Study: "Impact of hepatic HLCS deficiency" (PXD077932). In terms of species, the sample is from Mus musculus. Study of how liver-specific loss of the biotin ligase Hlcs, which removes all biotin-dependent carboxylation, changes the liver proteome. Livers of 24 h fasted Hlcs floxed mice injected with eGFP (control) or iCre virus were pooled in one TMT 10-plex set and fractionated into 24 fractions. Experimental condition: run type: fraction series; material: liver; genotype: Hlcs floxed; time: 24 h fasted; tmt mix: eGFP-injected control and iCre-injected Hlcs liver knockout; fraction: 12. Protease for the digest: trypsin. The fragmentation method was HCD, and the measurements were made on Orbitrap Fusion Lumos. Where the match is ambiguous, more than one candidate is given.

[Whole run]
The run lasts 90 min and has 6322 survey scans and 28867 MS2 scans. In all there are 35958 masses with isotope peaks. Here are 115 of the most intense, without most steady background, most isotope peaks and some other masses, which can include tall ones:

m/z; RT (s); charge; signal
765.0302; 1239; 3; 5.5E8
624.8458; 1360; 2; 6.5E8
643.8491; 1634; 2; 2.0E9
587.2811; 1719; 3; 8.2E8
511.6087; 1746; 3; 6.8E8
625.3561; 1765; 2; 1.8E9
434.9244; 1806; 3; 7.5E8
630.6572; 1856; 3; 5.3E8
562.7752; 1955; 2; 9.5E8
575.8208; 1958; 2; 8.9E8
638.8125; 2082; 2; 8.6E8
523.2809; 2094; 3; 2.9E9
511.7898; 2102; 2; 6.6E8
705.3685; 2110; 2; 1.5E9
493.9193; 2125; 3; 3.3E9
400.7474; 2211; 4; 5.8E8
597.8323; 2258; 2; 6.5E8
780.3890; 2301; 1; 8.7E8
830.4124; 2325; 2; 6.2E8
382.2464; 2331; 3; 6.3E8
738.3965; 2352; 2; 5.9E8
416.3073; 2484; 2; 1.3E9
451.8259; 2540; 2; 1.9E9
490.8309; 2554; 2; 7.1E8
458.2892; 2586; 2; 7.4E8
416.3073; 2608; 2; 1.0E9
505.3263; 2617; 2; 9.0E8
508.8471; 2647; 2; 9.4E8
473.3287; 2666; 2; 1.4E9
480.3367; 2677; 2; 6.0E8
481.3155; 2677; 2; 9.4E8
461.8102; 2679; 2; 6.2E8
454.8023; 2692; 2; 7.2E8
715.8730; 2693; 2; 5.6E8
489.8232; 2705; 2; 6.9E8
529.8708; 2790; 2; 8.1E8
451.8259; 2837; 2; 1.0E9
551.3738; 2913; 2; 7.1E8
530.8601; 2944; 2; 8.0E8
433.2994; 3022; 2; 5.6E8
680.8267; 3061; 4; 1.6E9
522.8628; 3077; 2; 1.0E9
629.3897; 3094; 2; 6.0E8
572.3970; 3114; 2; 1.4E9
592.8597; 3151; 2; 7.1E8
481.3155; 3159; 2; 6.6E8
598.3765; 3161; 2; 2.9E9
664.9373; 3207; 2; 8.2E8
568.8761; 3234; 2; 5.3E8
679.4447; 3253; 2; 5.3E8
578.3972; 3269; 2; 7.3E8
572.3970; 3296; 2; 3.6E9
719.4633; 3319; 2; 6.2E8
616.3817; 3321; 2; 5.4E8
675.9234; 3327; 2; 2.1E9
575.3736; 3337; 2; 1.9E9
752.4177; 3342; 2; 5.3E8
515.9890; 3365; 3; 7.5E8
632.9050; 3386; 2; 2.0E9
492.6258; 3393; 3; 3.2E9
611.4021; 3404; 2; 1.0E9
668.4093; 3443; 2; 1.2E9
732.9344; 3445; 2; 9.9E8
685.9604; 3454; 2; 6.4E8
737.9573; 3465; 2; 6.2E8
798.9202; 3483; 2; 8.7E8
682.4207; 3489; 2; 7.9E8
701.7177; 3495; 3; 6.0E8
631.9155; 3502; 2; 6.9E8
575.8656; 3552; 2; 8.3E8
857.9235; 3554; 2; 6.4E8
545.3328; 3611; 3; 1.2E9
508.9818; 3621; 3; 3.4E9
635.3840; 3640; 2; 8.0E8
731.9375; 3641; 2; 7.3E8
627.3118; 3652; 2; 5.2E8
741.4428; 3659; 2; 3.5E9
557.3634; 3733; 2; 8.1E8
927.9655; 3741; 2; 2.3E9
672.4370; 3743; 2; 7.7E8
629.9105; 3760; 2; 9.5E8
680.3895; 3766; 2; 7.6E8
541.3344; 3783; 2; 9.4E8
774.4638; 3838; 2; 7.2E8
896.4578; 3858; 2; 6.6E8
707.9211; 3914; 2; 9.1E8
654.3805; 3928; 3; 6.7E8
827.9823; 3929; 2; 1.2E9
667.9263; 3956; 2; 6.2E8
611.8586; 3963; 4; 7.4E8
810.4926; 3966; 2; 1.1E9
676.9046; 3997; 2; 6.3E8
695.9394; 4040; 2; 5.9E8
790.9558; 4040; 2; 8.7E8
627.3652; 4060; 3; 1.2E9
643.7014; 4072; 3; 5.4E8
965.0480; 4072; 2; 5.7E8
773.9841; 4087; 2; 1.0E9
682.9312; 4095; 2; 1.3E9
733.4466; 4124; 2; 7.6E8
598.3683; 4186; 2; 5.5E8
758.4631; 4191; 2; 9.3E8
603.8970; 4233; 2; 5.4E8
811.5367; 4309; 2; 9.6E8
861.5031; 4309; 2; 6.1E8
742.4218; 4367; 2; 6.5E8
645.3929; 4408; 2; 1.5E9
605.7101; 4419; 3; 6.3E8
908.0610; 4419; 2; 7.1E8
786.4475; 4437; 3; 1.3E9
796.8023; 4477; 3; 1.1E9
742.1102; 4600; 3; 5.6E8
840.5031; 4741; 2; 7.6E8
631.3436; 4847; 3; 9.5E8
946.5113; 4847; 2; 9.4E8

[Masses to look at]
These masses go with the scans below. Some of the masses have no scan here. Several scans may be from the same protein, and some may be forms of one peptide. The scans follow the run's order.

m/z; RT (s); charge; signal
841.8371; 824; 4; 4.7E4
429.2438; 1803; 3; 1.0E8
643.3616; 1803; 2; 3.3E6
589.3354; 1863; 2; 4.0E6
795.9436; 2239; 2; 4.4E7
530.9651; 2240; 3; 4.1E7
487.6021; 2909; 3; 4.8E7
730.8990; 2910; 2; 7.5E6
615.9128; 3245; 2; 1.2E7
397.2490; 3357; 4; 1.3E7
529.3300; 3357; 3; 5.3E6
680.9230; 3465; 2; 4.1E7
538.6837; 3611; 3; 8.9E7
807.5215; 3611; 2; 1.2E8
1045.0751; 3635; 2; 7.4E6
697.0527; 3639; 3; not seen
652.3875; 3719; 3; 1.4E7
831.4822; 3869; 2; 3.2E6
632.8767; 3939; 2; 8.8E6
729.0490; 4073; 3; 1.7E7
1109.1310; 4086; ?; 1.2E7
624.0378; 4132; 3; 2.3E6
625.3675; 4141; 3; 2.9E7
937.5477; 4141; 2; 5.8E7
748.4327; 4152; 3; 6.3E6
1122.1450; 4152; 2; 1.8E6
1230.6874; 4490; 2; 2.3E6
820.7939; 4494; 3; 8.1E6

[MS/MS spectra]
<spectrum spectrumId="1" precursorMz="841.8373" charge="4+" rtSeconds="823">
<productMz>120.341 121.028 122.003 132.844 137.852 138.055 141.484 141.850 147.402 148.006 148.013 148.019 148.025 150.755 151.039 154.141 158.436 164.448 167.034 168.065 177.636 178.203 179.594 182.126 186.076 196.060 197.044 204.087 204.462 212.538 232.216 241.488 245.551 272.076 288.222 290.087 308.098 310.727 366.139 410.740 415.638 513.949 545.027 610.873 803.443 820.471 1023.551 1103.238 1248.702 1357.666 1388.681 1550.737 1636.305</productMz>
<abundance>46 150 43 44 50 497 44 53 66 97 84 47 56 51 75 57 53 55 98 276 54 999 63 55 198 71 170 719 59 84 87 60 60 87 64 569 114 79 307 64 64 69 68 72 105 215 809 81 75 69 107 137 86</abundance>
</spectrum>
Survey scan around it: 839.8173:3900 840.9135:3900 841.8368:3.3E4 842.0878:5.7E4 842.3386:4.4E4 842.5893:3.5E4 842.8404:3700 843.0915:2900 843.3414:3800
Labelled peaks: none
Ranked matches: no reliable match

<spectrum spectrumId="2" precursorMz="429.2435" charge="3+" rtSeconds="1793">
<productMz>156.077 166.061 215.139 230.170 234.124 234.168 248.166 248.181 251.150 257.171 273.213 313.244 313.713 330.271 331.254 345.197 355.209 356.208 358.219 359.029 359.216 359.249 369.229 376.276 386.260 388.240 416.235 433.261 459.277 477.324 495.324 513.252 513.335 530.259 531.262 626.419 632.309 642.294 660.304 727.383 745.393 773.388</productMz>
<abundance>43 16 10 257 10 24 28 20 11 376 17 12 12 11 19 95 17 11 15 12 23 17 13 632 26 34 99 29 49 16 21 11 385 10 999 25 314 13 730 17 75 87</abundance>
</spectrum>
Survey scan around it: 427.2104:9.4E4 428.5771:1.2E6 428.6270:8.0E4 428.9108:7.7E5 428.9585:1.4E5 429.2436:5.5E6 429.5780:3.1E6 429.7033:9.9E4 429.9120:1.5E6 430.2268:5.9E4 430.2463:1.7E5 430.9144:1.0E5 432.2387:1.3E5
Labelled peaks: 230.170: cleaved tag, 251.150: internal IH, 257.171: y2²⁺, 313.713: y3²⁺, 345.197: b1, 359.249: y1-NH3, 369.229: y4-H2O²⁺, 376.276: y1, 388.240: a2, 416.235: b2, 495.324: y2-H2O, 513.252: b3-H2O, 513.335: y2, 531.262: b3, 626.419: y3, 632.309: a4, 642.294: b4-H2O, 660.304: b4, 745.393: a5, 773.388: b5
Ranked matches:
- (tmt)-DADEIHK(tmt): 98%
From: Arsenite methyltransferase (As3mt, Q91WU5) (or a close relative)

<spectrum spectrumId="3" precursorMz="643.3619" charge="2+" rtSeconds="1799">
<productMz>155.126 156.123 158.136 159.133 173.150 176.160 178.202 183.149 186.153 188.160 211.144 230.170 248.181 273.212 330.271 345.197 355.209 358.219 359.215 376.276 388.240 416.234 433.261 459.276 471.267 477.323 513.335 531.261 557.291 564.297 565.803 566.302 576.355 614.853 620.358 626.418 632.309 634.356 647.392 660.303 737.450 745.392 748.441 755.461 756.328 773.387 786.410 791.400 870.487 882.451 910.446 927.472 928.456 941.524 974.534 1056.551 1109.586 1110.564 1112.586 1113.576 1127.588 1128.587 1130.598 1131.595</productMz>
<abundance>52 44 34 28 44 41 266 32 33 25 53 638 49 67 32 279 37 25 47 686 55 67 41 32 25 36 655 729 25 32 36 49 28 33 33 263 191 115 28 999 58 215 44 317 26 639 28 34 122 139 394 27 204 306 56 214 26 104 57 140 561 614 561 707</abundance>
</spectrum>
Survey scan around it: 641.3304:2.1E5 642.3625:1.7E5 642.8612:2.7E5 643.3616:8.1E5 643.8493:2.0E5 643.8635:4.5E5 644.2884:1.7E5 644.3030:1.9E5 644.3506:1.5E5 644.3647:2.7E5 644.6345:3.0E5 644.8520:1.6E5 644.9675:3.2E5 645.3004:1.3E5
The same neutral mass as scan 2, at another charge and at about the same time. Shared peaks include scan 2's b1, b2, b3, b4, b5, y1, y2 and y3.
Labelled peaks: 230.170: cleaved tag, 345.197: b1, 376.276: y1, 388.240: a2, 416.234: b2, 471.267: y6²⁺, 513.335: y2, 531.261: b3, 626.418: y3, 632.309: a4, 634.356: precursor-H2O²⁺, 660.303: b4, 737.450: y4-H2O, 745.392: a5, 755.461: y4, 773.387: b5, 870.487: y5, 882.451: a6, 910.446: b6, 941.524: y6
Ranked matches:
- (tmt)-DADEIHK(tmt): 98%
From: Arsenite methyltransferase (As3mt, Q91WU5) (or a close relative)

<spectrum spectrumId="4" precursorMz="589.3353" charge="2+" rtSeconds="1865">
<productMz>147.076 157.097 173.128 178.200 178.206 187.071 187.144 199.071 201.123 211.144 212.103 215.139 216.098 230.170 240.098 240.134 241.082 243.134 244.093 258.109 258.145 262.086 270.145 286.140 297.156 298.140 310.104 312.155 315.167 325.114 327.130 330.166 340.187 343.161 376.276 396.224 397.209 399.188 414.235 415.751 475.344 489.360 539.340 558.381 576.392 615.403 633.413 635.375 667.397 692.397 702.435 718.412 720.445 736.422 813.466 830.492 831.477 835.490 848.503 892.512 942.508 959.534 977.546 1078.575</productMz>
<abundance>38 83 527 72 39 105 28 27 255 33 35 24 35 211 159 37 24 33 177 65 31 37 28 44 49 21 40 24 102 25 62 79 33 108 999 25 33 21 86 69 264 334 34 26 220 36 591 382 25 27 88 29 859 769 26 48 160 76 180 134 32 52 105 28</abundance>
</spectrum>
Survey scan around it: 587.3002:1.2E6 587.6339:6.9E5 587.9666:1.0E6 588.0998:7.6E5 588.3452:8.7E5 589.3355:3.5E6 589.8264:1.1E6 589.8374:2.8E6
Labelled peaks: 173.128: a2, 201.123: b2, 215.139: internal LE-CO, 216.098: internal QS, 230.170: cleaved tag, 240.098: internal EQ-H2O, 240.134: internal GSL-H2O, 243.134: internal LE, 258.109: internal EQ, 258.145: internal GSL, 312.155: b3-H2O, 330.166: b3, 376.276: y1, 415.751: y6-H2O²⁺, 489.360: y2, 558.381: y3-H2O, 576.392: y3, 615.403: y4-H2O, 633.413: y4, 702.435: y5-H2O, 720.445: y5, 830.492: y6-H2O, 831.477: y6-NH3, 848.503: y6, 959.534: y7-H2O, 977.546: y7
Ranked matches:
- SLEQSGSLK(tmt): 99%
From: Lambda-crystallin homolog (Cryl1, Q99KP3)

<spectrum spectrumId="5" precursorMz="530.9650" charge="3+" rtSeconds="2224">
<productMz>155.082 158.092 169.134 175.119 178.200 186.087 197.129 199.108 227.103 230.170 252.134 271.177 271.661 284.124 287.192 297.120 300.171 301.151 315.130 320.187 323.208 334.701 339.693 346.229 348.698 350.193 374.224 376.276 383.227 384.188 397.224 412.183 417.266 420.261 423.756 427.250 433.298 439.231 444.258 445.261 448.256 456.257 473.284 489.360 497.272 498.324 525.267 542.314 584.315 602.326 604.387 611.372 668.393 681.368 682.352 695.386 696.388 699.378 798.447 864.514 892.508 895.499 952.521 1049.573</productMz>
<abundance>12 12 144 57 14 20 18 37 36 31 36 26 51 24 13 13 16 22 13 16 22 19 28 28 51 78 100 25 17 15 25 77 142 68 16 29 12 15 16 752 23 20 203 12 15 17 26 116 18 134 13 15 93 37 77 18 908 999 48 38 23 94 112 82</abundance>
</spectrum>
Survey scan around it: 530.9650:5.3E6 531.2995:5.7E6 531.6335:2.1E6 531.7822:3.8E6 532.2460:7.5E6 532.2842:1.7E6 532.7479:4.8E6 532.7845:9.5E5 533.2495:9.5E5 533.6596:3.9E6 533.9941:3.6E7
Labelled peaks: 155.082: internal PG, 158.092: y1-NH3, 169.134: internal PV-CO, 175.119: y1, 186.087: internal GQ, 197.129: internal PV, 199.108: internal PE-CO, 227.103: internal PE, 230.170: cleaved tag, 252.134: internal PPG, 271.177: y2-NH3, 284.124: internal PEG, 287.192: b1, 297.120: internal EGQ-H2O, 315.130: internal EGQ, 346.229: a2, 350.193: y6²⁺, 374.224: b2, 412.183: internal PEGQ, 417.266: a3, 427.250: b3-H2O, 445.261: b3, 448.256: y8²⁺, 456.257: y4-NH3, 473.284: y4, 525.267: internal PEGQI, 542.314: b4, 584.315: y5-H2O, 602.326: y5, 668.393: a6, 681.368: y6-H2O, 682.352: y6-NH3, 696.388: b6, 699.378: y6, 798.447: y7, 864.514: a8, 892.508: b8, 895.499: y8, 952.521: y9, 1049.573: y10
Ranked matches:
- (tmt)-GSAPPGPVPEGQIR: 99%
From: Glutathione S-transferase omega-1 (Gsto1, O09131)

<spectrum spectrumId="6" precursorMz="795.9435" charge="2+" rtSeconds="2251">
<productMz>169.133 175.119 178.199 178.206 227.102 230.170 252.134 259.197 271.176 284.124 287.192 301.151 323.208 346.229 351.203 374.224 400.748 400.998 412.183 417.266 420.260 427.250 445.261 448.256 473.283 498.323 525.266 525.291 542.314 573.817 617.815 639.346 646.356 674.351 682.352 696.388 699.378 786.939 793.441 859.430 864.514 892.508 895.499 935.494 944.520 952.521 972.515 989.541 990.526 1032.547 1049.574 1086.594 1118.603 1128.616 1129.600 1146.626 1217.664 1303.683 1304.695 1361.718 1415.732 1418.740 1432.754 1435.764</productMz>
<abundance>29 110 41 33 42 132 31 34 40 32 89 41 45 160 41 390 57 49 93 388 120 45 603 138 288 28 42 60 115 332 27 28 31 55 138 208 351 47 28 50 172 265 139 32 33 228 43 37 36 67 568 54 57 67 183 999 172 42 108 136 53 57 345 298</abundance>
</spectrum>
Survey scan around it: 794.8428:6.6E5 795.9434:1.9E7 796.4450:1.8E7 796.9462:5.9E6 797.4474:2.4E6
Same neutral mass as scan 5, at another charge and at about the same time. Recurring here: that scan's b8, y1, y4, y6, y8, y8²⁺, y9 and y10.
Labelled peaks: 175.119: y1, 227.102: internal PE, 230.170: cleaved tag, 252.134: internal PPG, 259.197: a1, 271.176: y2-NH3, 284.124: internal PEG, 287.192: b1, 346.229: a2, 351.203: internal PGPV, 374.224: b2, 412.183: internal PEGQ, 417.266: a3, 427.250: b3-H2O, 445.261: b3, 448.256: y8²⁺, 473.283: y4, 525.266: internal PEGQI, 525.291: y10²⁺, 542.314: b4, 573.817: y11²⁺, 682.352: y6-NH3, 696.388: b6, 699.378: y6, 786.939: precursor-H2O²⁺, 793.441: b7, 864.514: a8, 892.508: b8, 895.499: y8, 935.494: y9-NH3, 952.521: y9, 1032.547: y10-NH3, 1049.574: y10, 1118.603: b10, 1128.616: y11-H2O, 1129.600: y11-NH3, 1146.626: y11, 1217.664: y12, 1303.683: b12, 1304.695: y13
Ranked matches:
- (tmt)-GSAPPGPVPEGQIR: 99%
From: Glutathione S-transferase omega-1 (Gsto1, O09131)

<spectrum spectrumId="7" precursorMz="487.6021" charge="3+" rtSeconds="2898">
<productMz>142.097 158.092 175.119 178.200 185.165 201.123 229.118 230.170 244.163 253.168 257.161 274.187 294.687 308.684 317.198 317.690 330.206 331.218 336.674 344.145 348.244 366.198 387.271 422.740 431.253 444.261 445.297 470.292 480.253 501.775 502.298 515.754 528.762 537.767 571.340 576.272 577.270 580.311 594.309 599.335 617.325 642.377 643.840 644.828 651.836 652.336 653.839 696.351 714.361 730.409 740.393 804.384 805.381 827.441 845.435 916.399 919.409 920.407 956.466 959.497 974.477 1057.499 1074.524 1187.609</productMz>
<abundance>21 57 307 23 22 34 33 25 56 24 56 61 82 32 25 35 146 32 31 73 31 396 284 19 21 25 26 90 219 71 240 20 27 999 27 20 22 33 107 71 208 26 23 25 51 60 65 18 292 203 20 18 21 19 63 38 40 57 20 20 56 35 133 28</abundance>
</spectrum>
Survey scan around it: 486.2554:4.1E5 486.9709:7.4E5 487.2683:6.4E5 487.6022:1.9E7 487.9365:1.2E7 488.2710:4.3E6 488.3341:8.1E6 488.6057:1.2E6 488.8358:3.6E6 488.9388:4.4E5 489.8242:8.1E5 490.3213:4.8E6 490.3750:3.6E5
Labelled peaks: 158.092: y1-NH3, 175.119: y1, 201.123: internal DL-CO, 229.118: internal DL, 230.170: cleaved tag, 244.163: b2²⁺, 257.161: y2-NH3, 274.187: y2, 308.684: b3²⁺, 331.218: b1, 344.145: internal DLD, 366.198: b4²⁺, 387.271: y3, 422.740: b5²⁺, 470.292: b2-NH3, 480.253: b6²⁺, 502.298: y4, 528.762: b7-H2O²⁺, 537.767: b7²⁺, 594.309: b8²⁺, 599.335: b3-NH3, 617.325: y5, 643.840: b9²⁺, 714.361: b4-NH3, 730.409: y6, 827.441: b5-NH3, 845.435: y7, 956.466: y8-H2O, 959.497: b6, 974.477: y8, 1057.499: b7-NH3, 1074.524: b7, 1187.609: b8
Ranked matches:
- (tmt)-TREDLDDLVR: 99%
From: L-xylulose reductase (Dcxr, Q91X52)

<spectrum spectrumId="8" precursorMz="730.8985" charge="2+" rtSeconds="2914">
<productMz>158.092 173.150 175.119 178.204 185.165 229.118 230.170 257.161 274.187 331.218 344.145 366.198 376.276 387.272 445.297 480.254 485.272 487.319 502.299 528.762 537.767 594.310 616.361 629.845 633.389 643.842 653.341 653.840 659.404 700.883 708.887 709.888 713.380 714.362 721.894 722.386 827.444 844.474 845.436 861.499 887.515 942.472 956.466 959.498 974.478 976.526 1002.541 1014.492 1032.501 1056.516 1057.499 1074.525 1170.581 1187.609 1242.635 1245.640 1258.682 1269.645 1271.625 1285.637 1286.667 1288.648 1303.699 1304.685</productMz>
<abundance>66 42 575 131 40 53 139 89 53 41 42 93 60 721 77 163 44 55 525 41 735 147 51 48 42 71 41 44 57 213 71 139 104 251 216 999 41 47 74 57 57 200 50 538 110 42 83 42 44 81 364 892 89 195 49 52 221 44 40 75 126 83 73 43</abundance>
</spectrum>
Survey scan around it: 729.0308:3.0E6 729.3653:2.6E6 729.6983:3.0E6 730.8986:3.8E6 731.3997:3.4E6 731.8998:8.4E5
The same neutral mass as scan 7, at another charge and at about the same time. Shared peaks include that scan's b8²⁺, b9²⁺, y1, y2, y3, y4, y7 and y8.
Labelled peaks: 158.092: y1-NH3, 175.119: y1, 229.118: internal DL, 230.170: cleaved tag, 257.161: y2-NH3, 274.187: y2, 331.218: b1, 344.145: internal DLD, 387.272: y3, 480.254: b6²⁺, 485.272: y4-NH3, 487.319: b2, 502.299: y4, 528.762: b7-H2O²⁺, 537.767: b7²⁺, 594.310: b8²⁺, 616.361: b3, 643.842: b9²⁺, 713.380: b4-H2O, 714.362: b4-NH3, 721.894: precursor-H2O²⁺, 722.386: precursor-NH3²⁺, 827.444: b5-NH3, 844.474: b5, 845.436: y7, 942.472: b6-NH3, 956.466: y8-H2O, 959.498: b6, 974.478: y8, 1056.516: b7-H2O, 1057.499: b7-NH3, 1074.525: b7, 1170.581: b8-NH3, 1187.609: b8, 1269.645: b9-NH3
Ranked matches:
- (tmt)-TREDLDDLVR: 99%
From: L-xylulose reductase (Dcxr, Q91X52)

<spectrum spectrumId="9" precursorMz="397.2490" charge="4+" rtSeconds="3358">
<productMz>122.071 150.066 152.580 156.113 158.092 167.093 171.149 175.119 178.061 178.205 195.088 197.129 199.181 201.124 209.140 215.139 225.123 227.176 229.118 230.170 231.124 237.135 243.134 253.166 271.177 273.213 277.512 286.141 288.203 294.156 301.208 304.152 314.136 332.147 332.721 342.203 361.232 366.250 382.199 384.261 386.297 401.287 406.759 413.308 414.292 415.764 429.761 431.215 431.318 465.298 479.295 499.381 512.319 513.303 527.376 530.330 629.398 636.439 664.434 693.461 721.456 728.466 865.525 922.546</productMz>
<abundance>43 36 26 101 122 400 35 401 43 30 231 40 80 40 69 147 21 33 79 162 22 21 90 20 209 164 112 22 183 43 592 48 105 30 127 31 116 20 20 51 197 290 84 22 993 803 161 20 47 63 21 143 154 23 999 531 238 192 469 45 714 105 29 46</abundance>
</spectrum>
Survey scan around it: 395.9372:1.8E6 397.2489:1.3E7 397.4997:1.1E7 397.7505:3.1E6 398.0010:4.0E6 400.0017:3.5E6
Labelled peaks: 158.092: y1-NH3, 167.093: internal HG-CO, 175.119: y1, 195.088: internal HG, 199.181: internal LL-CO, 201.124: internal VE-CO, 209.140: internal HV-CO, 215.139: internal EL-CO, 225.123: internal EL-H2O, 227.176: internal LL, 229.118: internal VE, 230.170: cleaved tag, 237.135: internal HV, 243.134: internal EL, 271.177: y2-NH3, 273.213: a1, 288.203: y2, 294.156: internal GHV, 301.208: b1, 332.147: internal HGH, 332.721: b4²⁺, 342.203: internal VEL, 361.232: b5²⁺, 384.261: y3-NH3, 386.297: a2, 401.287: y3, 414.292: b2, 429.761: b6²⁺, 431.215: internal HGHV, 479.295: b7²⁺, 499.381: a3, 512.319: y4-H2O, 513.303: y4-NH3, 527.376: b3, 530.330: y4, 629.398: y5, 636.439: a4, 664.434: b4, 693.461: a5, 721.456: b5, 728.466: y6, 865.525: y7, 922.546: y8
Ranked matches:
- (tmt)-ALLHGHVVELLR: 99%
From: Glycerol-3-phosphate acyltransferase 1, mitochondrial (Gpam, Q61586)

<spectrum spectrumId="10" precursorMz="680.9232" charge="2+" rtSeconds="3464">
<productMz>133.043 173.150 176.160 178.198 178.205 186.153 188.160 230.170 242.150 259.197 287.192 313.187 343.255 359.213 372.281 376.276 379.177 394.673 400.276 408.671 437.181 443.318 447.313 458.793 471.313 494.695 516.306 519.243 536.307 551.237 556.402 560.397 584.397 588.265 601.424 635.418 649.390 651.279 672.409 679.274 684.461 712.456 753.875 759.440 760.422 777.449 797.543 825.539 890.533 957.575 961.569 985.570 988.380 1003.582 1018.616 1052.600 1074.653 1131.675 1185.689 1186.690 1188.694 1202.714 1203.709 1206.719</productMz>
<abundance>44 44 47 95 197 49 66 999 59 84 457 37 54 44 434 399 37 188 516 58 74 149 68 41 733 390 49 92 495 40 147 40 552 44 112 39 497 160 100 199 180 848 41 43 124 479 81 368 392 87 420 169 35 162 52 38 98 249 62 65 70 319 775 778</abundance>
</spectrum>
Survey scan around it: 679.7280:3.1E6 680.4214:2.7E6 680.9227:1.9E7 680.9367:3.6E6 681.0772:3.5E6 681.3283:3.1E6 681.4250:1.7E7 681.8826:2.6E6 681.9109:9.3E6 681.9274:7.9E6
Labelled peaks: 133.043: imm. C(cam), 230.170: cleaved tag, 242.150: internal LQ, 259.197: a1, 287.192: b1, 313.187: internal ALQ, 372.281: a2, 376.276: y1, 400.276: b2, 443.318: a3, 471.313: b3, 536.307: y2, 556.402: a4, 584.397: b4, 649.390: y3, 672.409: precursor-NH3²⁺, 684.461: a5, 712.456: b5, 759.440: y4-H2O, 760.422: y4-NH3, 777.449: y4, 797.543: a6, 825.539: b6, 890.533: y5, 957.575: a7, 961.569: y6, 985.570: b7, 1074.653: y7
Ranked matches:
- (tmt)-GIALQLC(cam)K(tmt): 99%
From: Dehydrogenase/reductase SDR family member 1 (Dhrs1, Q99L04)

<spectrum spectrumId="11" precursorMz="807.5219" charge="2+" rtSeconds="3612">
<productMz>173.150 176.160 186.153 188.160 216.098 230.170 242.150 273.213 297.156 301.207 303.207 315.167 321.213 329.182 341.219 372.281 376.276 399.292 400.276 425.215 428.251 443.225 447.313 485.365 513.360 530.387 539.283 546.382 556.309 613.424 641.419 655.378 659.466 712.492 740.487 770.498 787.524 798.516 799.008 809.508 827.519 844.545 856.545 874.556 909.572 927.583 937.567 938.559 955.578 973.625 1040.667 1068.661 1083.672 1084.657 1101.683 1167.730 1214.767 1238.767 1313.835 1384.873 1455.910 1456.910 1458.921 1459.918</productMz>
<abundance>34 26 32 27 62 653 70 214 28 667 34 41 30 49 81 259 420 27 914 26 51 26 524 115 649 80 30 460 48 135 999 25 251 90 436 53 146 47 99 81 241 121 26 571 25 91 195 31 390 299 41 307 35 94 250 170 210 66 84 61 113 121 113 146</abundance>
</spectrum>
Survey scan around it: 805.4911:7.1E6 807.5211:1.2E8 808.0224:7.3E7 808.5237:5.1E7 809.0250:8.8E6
Labelled peaks: 216.098: internal SQ, 230.170: cleaved tag, 242.150: internal IQ, 273.213: a1, 297.156: internal QVS-H2O, 301.207: b1, 315.167: internal QVS, 329.182: internal SQI, 341.219: internal VIQ, 372.281: a2, 376.276: y1, 400.276: b2, 428.251: internal IQVS, 443.225: internal QVSQ, 447.313: y2, 485.365: a3, 513.360: b3, 546.382: y3, 613.424: a4, 641.419: b4, 659.466: y4, 712.492: a5, 740.487: b5, 770.498: y5-NH3, 787.524: y5, 798.516: precursor-H2O²⁺, 799.008: precursor-NH3²⁺, 809.508: b6-H2O, 827.519: b6, 856.545: y6-H2O, 874.556: y6, 927.583: a7, 937.567: b7-H2O, 938.559: b7-NH3, 955.578: b7, 973.625: y7, 1040.667: a8, 1068.661: b8, 1083.672: y8-H2O, 1084.657: y8-NH3, 1101.683: y8, 1167.730: b9, 1214.767: y9, 1238.767: b10, 1313.835: y10
Ranked matches:
- (tmt)-AVIQVSQIVAK(tmt): 99%
From: L-xylulose reductase (Dcxr, Q91X52)

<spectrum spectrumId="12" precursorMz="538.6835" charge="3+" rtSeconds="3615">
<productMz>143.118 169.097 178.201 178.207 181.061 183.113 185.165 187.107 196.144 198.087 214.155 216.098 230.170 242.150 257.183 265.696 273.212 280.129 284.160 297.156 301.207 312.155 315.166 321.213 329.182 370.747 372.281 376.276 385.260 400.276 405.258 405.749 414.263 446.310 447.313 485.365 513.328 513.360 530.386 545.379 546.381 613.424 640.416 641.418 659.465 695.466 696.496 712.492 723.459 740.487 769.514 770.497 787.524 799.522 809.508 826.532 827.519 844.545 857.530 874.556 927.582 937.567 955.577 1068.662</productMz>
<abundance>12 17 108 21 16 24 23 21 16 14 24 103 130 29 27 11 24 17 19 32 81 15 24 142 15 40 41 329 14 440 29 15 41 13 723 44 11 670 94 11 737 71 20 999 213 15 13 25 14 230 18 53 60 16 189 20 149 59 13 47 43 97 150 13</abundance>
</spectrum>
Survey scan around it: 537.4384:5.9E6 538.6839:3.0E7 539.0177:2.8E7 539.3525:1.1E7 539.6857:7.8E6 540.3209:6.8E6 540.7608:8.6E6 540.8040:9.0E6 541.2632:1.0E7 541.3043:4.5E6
The same neutral mass as scan 11, at another charge and at about the same time. Recurring here: that scan's b7, b8, y1, y2, y3, y4, y5 and y6.
Labelled peaks: 169.097: internal VS-H2O, 187.107: internal VS, 198.087: internal SQ-H2O, 214.155: internal IQ-CO, 216.098: internal SQ, 230.170: cleaved tag, 242.150: internal IQ, 273.212: a1, 297.156: internal QVS-H2O, 301.207: b1, 315.166: internal QVS, 329.182: internal SQI, 372.281: a2, 376.276: y1, 400.276: b2, 447.313: y2, 485.365: a3, 513.360: b3, 546.381: y3, 613.424: a4, 641.418: b4, 659.465: y4, 712.492: a5, 723.459: b5-NH3, 740.487: b5, 770.497: y5-NH3, 787.524: y5, 799.522: a6, 809.508: b6-H2O, 827.519: b6, 857.530: y6-NH3, 874.556: y6, 927.582: a7, 937.567: b7-H2O, 955.577: b7, 1068.662: b8
Ranked matches:
- (tmt)-AVIQVSQIVAK(tmt): 99%
From: L-xylulose reductase (Dcxr, Q91X52)

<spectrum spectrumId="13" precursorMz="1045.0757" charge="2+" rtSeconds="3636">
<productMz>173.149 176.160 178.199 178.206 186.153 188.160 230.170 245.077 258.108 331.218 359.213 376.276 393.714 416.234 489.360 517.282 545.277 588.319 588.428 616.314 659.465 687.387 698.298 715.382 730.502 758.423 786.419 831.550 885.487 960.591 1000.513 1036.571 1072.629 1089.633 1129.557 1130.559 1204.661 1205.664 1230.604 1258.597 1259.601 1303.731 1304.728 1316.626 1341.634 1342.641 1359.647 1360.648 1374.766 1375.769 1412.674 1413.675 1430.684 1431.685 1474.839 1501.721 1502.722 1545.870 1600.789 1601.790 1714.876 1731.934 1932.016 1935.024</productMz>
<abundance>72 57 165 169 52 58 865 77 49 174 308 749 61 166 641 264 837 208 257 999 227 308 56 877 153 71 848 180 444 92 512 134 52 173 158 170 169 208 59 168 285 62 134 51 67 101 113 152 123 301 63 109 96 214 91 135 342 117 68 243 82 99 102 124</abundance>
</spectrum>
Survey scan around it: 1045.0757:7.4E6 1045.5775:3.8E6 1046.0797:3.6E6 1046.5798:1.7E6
Labelled peaks: 230.170: cleaved tag, 245.077: internal DE, 258.108: internal GEA, 331.218: a1, 359.213: b1, 376.276: y1, 416.234: b2, 489.360: y2, 517.282: a3, 545.277: b3, 588.319: a4, 588.428: y3, 616.314: b4, 659.465: y4, 687.387: a5, 715.382: b5, 730.502: y5, 758.423: a6, 786.419: b6, 831.550: y6, 885.487: b7, 960.591: y7, 1000.513: b8, 1036.571: precursor-NH3²⁺, 1089.633: y8, 1129.557: b9, 1130.559: b9 isotope, 1204.661: y9, 1205.664: y9 isotope, 1230.604: a10, 1258.597: b10, 1303.731: y10, 1341.634: b11-H2O, 1342.641: b11-H2O isotope, 1359.647: b11, 1360.648: b11 isotope, 1374.766: y11, 1412.674: b12-H2O, 1430.684: b12, 1501.721: b13, 1600.789: b14
Ranked matches:
- (tmt)-EGEAVAVDEETAAVLK(tmt): 99%
From: Arsenite methyltransferase (As3mt, Q91WU5)

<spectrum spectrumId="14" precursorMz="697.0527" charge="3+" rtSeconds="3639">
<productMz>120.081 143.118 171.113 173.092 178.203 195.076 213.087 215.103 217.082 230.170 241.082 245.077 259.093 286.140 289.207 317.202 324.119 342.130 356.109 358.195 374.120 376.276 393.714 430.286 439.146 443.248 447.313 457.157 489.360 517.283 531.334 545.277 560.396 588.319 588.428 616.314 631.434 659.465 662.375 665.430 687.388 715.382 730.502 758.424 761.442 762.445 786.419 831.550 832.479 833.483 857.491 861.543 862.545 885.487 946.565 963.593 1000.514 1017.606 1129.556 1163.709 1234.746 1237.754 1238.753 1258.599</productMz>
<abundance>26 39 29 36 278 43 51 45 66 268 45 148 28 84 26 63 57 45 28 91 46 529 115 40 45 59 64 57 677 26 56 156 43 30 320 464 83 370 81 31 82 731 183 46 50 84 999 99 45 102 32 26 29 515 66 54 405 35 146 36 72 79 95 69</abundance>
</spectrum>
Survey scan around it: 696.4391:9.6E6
Same neutral mass as scan 13, in a different charge state and at about the same time. Shared peaks include scan 13's b9, b10, y1, y2, y3, y4, y5 and y6.
Labelled peaks: 143.118: internal AV-CO, 171.113: internal AV, 173.092: internal TA, 215.103: internal VD, 217.082: internal DE-CO, 230.170: cleaved tag, 241.082: internal EE-H2O, 245.077: internal DE, 259.093: internal EE, 286.140: internal AVD, 356.109: internal DEE-H2O, 374.120: internal DEE, 376.276: y1, 489.360: y2, 517.283: a3, 545.277: b3, 588.319: a4, 588.428: y3, 616.314: b4, 659.465: y4, 687.388: a5, 715.382: b5, 730.502: y5, 758.424: a6, 786.419: b6, 831.550: y6, 857.491: a7, 885.487: b7, 1000.514: b8, 1129.556: b9, 1258.599: b10
Ranked matches:
- (tmt)-EGEAVAVDEETAAVLK(tmt): 99%
From: Arsenite methyltransferase (As3mt, Q91WU5)

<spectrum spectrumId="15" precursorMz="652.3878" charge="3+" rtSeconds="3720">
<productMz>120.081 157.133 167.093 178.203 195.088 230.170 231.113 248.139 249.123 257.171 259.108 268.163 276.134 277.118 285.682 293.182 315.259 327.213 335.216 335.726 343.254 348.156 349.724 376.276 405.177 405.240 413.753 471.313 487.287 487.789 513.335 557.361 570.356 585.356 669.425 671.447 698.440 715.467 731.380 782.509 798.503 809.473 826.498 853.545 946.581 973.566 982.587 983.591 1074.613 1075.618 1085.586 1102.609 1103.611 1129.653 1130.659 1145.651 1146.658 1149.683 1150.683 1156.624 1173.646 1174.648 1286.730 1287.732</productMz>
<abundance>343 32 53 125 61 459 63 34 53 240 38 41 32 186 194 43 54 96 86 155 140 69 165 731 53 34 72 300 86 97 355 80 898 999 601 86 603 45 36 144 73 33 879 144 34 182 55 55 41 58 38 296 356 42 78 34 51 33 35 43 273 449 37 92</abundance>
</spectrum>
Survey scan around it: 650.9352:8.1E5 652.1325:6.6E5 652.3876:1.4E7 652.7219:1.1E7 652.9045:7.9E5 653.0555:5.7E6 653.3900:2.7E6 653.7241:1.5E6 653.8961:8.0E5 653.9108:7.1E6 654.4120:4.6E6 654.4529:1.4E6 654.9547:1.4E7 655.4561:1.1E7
Labelled peaks: 120.081: imm. F, 167.093: internal GH-CO, 195.088: internal GH, 230.170: cleaved tag, 248.139: internal QF-CO, 249.123: internal FE-CO, 257.171: y2²⁺, 259.108: internal FE-H2O, 276.134: internal QF, 277.118: internal FE, 285.682: y3²⁺, 315.259: a1, 335.216: y4²⁺, 343.254: b1, 348.156: internal FEA, 376.276: y1, 405.177: internal QFE, 471.313: b2, 513.335: y2, 557.361: a3, 570.356: y3, 585.356: b3, 669.425: y4, 698.440: b4, 782.509: y5, 798.503: a5, 809.473: b5-NH3, 826.498: b5, 853.545: y6, 973.566: b6, 982.587: y7, 983.591: y7 isotope, 1074.613: a7, 1085.586: b7-NH3, 1102.609: b7, 1103.611: b7 isotope, 1129.653: y8, 1145.651: a8, 1156.624: b8-NH3, 1173.646: b8, 1286.730: b9
Ranked matches:
- (tmt)-IQNIQFEAIVGHK(tmt): 99%
From: Isoform 2 of 17-beta-hydroxysteroid dehydrogenase 13 (Hsd17b13, Q8VCR2-2)

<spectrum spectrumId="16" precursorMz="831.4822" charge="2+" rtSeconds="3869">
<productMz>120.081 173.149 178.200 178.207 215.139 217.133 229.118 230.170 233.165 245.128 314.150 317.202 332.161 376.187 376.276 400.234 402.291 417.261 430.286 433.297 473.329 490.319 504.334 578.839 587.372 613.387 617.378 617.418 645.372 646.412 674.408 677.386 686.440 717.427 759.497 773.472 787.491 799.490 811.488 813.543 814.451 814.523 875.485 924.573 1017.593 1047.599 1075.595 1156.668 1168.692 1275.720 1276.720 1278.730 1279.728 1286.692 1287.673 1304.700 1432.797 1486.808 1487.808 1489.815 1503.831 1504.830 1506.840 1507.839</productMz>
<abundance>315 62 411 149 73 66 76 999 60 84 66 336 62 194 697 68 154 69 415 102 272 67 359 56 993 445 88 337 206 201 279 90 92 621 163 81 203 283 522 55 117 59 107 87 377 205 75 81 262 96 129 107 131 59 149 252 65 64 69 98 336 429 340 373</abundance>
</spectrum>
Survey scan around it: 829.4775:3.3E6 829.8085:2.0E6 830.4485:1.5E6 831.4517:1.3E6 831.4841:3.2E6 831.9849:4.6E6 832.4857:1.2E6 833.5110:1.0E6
Labelled peaks: 120.081: imm. F, 229.118: b2, 230.170: cleaved tag, 314.150: internal PFS-H2O, 332.161: internal PFS, 376.187: b3, 376.276: y1, 417.261: internal FLR, 490.319: y2, 578.839: y8-NH3²⁺, 587.372: y3, 617.378: a5, 645.372: b5, 686.440: y4, 717.427: y10²⁺, 773.472: y5, 1017.593: y7, 1047.599: a9, 1075.595: b9, 1156.668: y8-NH3, 1286.692: b11
Ranked matches:
- LDFLRPFSVPNK(tmt): 99%
From: Proteasome subunit beta type-7 (Psmb7, P70195)

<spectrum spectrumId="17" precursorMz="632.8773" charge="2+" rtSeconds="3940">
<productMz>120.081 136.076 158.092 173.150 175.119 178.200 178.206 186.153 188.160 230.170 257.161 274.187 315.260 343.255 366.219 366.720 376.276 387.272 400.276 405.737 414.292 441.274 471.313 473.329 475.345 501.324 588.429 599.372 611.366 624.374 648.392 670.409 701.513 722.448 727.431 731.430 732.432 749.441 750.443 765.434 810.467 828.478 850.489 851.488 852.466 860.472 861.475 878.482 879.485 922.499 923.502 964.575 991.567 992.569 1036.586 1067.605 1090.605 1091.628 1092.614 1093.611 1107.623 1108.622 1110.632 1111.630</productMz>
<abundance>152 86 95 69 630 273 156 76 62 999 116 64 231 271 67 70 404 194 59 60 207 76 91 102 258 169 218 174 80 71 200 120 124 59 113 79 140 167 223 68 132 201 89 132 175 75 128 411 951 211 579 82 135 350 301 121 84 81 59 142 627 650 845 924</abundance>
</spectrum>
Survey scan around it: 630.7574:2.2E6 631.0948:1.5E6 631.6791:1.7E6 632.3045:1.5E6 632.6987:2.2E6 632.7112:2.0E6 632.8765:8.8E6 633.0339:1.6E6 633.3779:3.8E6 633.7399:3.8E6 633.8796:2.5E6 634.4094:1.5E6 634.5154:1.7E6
Labelled peaks: 120.081: imm. F, 158.092: y1-NH3, 175.119: y1, 230.170: cleaved tag, 257.161: y2-NH3, 274.187: y2, 315.260: a1, 343.255: b1, 387.272: y3, 414.292: b2, 473.329: a3, 501.324: b3, 648.392: b4, 731.430: b5-H2O, 749.441: b5, 850.489: a6, 860.472: b6-H2O, 878.482: b6, 922.499: y8, 991.567: b7
Ranked matches:
- (tmt)-LASFTELVR: 99%
From: Glycine N-methyltransferase (Gnmt, Q9QXF8)

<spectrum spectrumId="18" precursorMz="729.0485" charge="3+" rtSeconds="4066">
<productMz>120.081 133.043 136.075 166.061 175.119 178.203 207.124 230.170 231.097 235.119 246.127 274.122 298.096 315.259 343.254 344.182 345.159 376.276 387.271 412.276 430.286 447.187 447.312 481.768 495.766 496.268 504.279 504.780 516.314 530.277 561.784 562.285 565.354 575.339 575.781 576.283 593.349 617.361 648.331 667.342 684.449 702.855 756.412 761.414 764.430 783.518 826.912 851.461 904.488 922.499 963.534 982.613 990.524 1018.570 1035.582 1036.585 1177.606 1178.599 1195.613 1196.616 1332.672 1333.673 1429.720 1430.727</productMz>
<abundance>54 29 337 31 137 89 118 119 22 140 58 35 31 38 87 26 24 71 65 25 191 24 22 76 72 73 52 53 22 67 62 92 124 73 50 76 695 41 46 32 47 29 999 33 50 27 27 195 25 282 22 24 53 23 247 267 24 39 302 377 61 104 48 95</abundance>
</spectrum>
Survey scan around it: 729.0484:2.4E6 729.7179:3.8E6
Compared with scan 17, the neutral mass is about 920.38 Da heavier. Shared peaks include that scan's b1, y1, y3 and y8.
Labelled peaks: 120.081: imm. F, 133.043: imm. C(cam), 136.075: imm. Y, 175.119: y1, 207.124: internal PH-CO, 230.170: cleaved tag, 231.097: internal TE, 235.119: internal PH, 246.127: internal C(cam)L-CO, 274.122: internal C(cam)L, 298.096: internal HC(cam), 315.259: a1, 343.254: b1, 344.182: internal TEL, 345.159: internal C(cam)LA, 387.271: y3, 412.276: b2-H2O, 430.286: b2, 495.766: b6²⁺, 496.268: b6²⁺ isotope, 516.314: y4, 565.354: a3, 575.339: b3-H2O, 575.781: b7²⁺, 593.349: b3, 617.361: y5, 756.412: b4, 764.430: y6, 851.461: y7, 904.488: y8-H2O, 922.499: y8, 990.524: b6, 1035.582: y9, 1036.585: y9 isotope, 1177.606: y10-H2O, 1195.613: y10, 1196.616: y10 isotope, 1332.672: y11, 1429.720: y12
Ranked matches:
- (tmt)-LSYYPHC(cam)LASFTELVR: 99%
From: Glycine N-methyltransferase (Gnmt, Q9QXF8)

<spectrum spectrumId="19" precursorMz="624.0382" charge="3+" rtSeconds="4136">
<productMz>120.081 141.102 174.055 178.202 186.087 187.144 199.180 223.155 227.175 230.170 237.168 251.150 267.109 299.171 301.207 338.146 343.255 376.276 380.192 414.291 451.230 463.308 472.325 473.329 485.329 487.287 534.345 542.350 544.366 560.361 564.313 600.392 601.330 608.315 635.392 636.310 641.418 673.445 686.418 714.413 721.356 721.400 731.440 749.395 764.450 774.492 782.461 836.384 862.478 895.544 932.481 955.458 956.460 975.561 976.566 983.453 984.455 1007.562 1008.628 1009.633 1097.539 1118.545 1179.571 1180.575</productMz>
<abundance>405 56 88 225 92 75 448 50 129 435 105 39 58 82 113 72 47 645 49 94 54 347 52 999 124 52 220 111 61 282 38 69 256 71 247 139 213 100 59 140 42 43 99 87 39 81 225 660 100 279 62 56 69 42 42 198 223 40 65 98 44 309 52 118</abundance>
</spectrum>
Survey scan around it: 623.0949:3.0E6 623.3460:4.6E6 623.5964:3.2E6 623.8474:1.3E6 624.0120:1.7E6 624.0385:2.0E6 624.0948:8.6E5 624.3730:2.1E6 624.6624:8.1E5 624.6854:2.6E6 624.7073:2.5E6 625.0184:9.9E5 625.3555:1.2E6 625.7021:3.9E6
Labelled peaks: 120.081: imm. F, 199.180: a2, 223.155: y2-H2O²⁺, 227.175: b2, 230.170: cleaved tag, 299.171: internal IAN, 338.146: internal AEH, 376.276: y1, 380.192: internal EHI, 451.230: internal LAEH, 463.308: y2, 534.345: y3, 635.392: y4, 764.450: y5-H2O, 782.461: y5, 862.478: b8, 895.544: y6, 975.561: b9, 976.566: b9 isotope, 1008.628: y7
Ranked matches:
- LIANLAEHILFTASK(tmt): 99%
From: Glycerol-3-phosphate acyltransferase 1, mitochondrial (Gpam, Q61586)

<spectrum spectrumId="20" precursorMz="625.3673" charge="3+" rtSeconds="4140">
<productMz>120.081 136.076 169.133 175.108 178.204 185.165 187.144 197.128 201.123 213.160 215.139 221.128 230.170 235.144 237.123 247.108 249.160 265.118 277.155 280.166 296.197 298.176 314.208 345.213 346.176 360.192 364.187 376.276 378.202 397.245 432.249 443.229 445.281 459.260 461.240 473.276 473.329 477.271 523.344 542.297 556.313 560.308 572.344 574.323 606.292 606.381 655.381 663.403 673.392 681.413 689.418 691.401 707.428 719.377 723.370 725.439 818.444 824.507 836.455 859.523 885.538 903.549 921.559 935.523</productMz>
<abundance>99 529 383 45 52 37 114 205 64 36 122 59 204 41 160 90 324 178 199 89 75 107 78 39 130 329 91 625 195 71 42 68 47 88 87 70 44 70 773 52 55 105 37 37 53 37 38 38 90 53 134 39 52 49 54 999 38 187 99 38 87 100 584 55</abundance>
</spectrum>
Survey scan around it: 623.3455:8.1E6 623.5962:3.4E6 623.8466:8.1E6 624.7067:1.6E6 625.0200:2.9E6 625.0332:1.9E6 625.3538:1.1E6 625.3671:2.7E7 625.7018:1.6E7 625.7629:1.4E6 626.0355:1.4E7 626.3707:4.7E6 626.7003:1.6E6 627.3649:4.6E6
Labelled peaks: 120.081: imm. F, 136.076: imm. Y, 169.133: internal VP-CO, 185.165: internal LV-CO, 187.144: internal TL-CO, 197.128: internal VP, 201.123: internal VT, 213.160: internal LV, 215.139: internal TL, 230.170: cleaved tag, 237.123: internal YT-CO, 247.108: internal YT-H2O, 249.160: a2, 265.118: internal YT, 277.155: b2, 280.166: internal PVT-H2O, 296.197: internal VPV, 298.176: internal PVT, 314.208: internal TLV, 346.176: internal VTY-H2O, 360.192: b3-H2O, 364.187: internal VTY, 376.276: y1, 378.202: b3, 397.245: internal VPVT, 459.260: internal YVPV, 461.240: internal TYVP, 473.276: b4-H2O, 477.271: internal YTLV, 523.344: y2, 572.344: b5-H2O, 606.381: y3-H2O, 663.403: a6, 673.392: b6-H2O, 691.401: b6, 707.428: y4-H2O, 725.439: y4, 824.507: y5, 836.455: b7-H2O, 903.549: y6-H2O, 921.559: y6, 935.523: b8-H2O
Ranked matches:
- LYTLVTYVPVTTFK(tmt): 99%
From: Large ribosomal subunit protein eL31 (Rpl31, P62900)

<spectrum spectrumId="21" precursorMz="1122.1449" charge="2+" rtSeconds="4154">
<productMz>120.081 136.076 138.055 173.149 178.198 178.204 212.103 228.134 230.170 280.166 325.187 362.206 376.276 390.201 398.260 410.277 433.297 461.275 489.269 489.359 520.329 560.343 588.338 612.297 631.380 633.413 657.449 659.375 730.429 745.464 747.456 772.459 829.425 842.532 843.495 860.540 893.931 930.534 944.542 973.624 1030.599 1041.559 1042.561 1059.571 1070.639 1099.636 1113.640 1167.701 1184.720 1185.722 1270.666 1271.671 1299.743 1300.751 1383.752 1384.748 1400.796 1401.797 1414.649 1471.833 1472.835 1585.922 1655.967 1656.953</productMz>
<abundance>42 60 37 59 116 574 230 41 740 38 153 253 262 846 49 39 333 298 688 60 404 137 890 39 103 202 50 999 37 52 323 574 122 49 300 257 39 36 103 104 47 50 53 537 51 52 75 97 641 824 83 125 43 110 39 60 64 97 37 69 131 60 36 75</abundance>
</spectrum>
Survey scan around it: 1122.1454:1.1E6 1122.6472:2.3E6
Labelled peaks: 212.103: internal PN, 228.134: internal NI, 230.170: cleaved tag, 325.187: internal PNI, 362.206: a1, 376.276: y1, 390.201: b1, 433.297: y2, 461.275: a2, 489.269: b2, 520.329: y3, 560.343: a3, 588.338: b3, 631.380: a4, 633.413: y4, 659.375: b4, 730.429: y5-NH3, 747.456: y5, 772.459: b5, 842.532: y6-H2O, 843.495: b6, 860.540: y6, 944.542: b7, 973.624: y7, 1041.559: b8-H2O, 1042.561: b8-H2O isotope, 1059.571: b8, 1070.639: y8-NH3, 1113.640: precursor-NH3²⁺, 1167.701: y9-NH3, 1184.720: y9, 1185.722: y9 isotope, 1270.666: b10, 1271.671: b10 isotope, 1299.743: y10, 1383.752: b11, 1384.748: b11 isotope, 1400.796: y11, 1401.797: y11 isotope, 1471.833: y12, 1655.967: y14
Ranked matches:
- (tmt)-C(cam)VVALATDPNILNLSGK(tmt): 99%
From: Dehydrogenase/reductase SDR family member 1 (Dhrs1, Q99L04)

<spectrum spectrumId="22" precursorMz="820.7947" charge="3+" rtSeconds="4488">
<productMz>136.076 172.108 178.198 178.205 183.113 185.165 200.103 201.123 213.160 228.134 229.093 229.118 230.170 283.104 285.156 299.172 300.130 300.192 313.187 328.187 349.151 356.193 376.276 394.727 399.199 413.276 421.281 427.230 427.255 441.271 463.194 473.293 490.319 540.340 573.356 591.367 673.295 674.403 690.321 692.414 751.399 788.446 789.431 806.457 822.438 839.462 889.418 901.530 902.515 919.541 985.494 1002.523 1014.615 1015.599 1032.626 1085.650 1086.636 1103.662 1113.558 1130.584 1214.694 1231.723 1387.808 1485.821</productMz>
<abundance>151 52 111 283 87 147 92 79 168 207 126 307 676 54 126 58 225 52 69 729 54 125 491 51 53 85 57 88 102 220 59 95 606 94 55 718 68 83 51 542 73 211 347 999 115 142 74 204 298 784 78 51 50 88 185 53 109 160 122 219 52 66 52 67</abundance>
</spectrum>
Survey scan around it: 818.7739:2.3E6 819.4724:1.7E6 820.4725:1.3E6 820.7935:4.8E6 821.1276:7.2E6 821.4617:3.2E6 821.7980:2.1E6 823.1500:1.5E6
Labelled peaks: 136.076: imm. Y, 172.108: internal QA-CO, 185.165: internal VL-CO, 200.103: internal QA, 201.123: a2, 213.160: internal VL, 228.134: internal VQ, 229.093: internal NN, 229.118: b2, 230.170: cleaved tag, 285.156: internal GVQ, 299.172: internal VQA, 300.130: internal NNA, 300.192: a3, 313.187: internal QAI, 328.187: b3, 349.151: internal NAY, 356.193: internal AGVQ, 376.276: y1, 394.727: y5-H2O²⁺, 399.199: internal VNNA, 413.276: a4, 427.255: internal DVLV, 441.271: b4, 463.194: internal NNAY, 473.293: y2-NH3, 490.319: y2, 540.340: b5, 573.356: y3-H2O, 591.367: y3, 674.403: y4-H2O, 692.414: y4, 751.399: b7-NH3, 788.446: y5-H2O, 789.431: y5-NH3, 806.457: y5, 822.438: b8-NH3, 839.462: b8, 901.530: y6-H2O, 902.515: y6-NH3, 919.541: y6, 985.494: b9-NH3, 1002.523: b9, 1014.615: y7-H2O, 1015.599: y7-NH3, 1032.626: y7, 1085.650: y8-H2O, 1086.636: y8-NH3, 1103.662: y8, 1113.558: b11-NH3, 1130.584: b11, 1214.694: y9-NH3, 1231.723: y9, 1387.808: y11
Ranked matches:
- LDVLVNNAYAGVQAILNTTNK(tmt): 99%
From: Dehydrogenase/reductase SDR family member 1 (Dhrs1, Q99L04)

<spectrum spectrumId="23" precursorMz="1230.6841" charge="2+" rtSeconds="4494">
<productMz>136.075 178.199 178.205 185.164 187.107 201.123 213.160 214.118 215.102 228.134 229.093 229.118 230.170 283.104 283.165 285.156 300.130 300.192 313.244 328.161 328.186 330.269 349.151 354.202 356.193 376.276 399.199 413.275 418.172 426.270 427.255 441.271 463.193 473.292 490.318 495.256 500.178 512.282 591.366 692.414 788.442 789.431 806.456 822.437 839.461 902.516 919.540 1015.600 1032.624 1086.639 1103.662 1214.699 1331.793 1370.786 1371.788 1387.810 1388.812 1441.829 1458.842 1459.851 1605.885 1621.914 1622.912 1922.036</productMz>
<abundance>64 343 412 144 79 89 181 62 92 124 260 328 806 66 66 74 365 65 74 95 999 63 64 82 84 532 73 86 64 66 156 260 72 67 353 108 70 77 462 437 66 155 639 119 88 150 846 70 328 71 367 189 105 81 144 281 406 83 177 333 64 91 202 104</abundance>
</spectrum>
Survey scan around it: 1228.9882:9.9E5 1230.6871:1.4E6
The same neutral mass as scan 22, at another charge and at about the same time. The peaks in common include scan 22's y2, y3, y4, y5, y6, y7, y8 and y11.
Labelled peaks: 136.075: imm. Y, 185.164: internal VL-CO, 187.107: internal DV-CO, 201.123: a2, 213.160: internal VL, 214.118: internal VN, 215.102: internal DV, 228.134: internal VQ, 229.093: internal NN, 229.118: b2, 230.170: cleaved tag, 285.156: internal GVQ, 300.130: internal NNA, 300.192: a3, 328.161: internal VNN, 328.186: b3, 349.151: internal NAY, 356.193: internal AGVQ, 376.276: y1, 399.199: internal VNNA, 413.275: a4, 426.270: internal VLVN, 427.255: internal DVLV, 441.271: b4, 463.193: internal NNAY, 473.292: y2-NH3, 490.318: y2, 591.366: y3, 692.414: y4, 788.442: y5-H2O, 789.431: y5-NH3, 806.456: y5, 822.437: b8-NH3, 839.461: b8, 902.516: y6-NH3, 919.540: y6, 1015.600: y7-NH3, 1032.624: y7, 1086.639: y8-NH3, 1103.662: y8, 1214.699: y9-NH3, 1370.786: y11-NH3, 1387.810: y11, 1388.812: y11 isotope, 1441.829: y12-NH3, 1458.842: y12, 1621.914: y13
Ranked matches:
- LDVLVNNAYAGVQAILNTTNK(tmt): 99%
From: Dehydrogenase/reductase SDR family member 1 (Dhrs1, Q99L04)

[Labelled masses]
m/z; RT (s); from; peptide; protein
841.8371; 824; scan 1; unknown; -
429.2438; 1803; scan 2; (tmt)-DADEIHK(tmt); As3mt (or a close relative)
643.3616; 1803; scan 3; (tmt)-DADEIHK(tmt); As3mt (or a close relative)
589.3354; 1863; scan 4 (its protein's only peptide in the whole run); SLEQSGSLK(tmt); Cryl1 (rests on one peptide)
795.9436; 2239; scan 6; (tmt)-GSAPPGPVPEGQIR; Gsto1
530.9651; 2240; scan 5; (tmt)-GSAPPGPVPEGQIR; Gsto1
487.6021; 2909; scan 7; (tmt)-TREDLDDLVR; Dcxr
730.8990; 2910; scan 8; (tmt)-TREDLDDLVR; Dcxr
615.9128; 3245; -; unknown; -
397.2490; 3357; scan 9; (tmt)-ALLHGHVVELLR; Gpam
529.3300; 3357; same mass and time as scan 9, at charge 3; (tmt)-ALLHGHVVELLR; Gpam
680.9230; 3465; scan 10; (tmt)-GIALQLC(cam)K(tmt); Dhrs1
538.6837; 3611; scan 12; (tmt)-AVIQVSQIVAK(tmt); Dcxr
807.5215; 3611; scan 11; (tmt)-AVIQVSQIVAK(tmt); Dcxr
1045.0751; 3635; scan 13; (tmt)-EGEAVAVDEETAAVLK(tmt); As3mt
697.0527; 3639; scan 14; (tmt)-EGEAVAVDEETAAVLK(tmt); As3mt
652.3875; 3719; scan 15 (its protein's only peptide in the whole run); (tmt)-IQNIQFEAIVGHK(tmt); Hsd17b13 (rests on one peptide)
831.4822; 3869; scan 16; LDFLRPFSVPNK(tmt); Psmb7
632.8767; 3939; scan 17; (tmt)-LASFTELVR; Gnmt
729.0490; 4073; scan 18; (tmt)-LSYYPHC(cam)LASFTELVR; Gnmt
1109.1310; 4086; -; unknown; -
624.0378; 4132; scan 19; LIANLAEHILFTASK(tmt); Gpam
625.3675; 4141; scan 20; LYTLVTYVPVTTFK(tmt); Rpl31
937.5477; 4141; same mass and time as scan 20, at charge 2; LYTLVTYVPVTTFK(tmt); Rpl31
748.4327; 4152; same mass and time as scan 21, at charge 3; (tmt)-C(cam)VVALATDPNILNLSGK(tmt); Dhrs1
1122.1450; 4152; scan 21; (tmt)-C(cam)VVALATDPNILNLSGK(tmt); Dhrs1
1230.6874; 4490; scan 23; LDVLVNNAYAGVQAILNTTNK(tmt); Dhrs1
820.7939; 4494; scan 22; LDVLVNNAYAGVQAILNTTNK(tmt); Dhrs1

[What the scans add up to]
- Scans 2, 3, 13 and 14: 2 peptides of Arsenite methyltransferase (As3mt, Q91WU5). These scans cover residues 6-12 and 297-312 of its 376 residues. 1 of the peptides could also come from a close relative.
- Scans 7, 8, 11 and 12: 2 peptides of L-xylulose reductase (Dcxr, Q91X52). These scans cover residues 40-49 and 110-120 of its 244 residues.
- Scans 9 and 19: 2 peptides of Glycerol-3-phosphate acyltransferase 1, mitochondrial (Gpam, Q61586). These scans cover residues 294-305 and 464-478 of its 827 residues.
- Scans 10, 21, 22 and 23: 3 peptides of Dehydrogenase/reductase SDR family member 1 (Dhrs1, Q99L04). These scans cover residues 22-29, 86-106 and 235-251 of its 313 residues.
- Scans 17 and 18: 2 peptides of Glycine N-methyltransferase (Gnmt, Q9QXF8). These scans cover residues 241-256 of its 293 residues.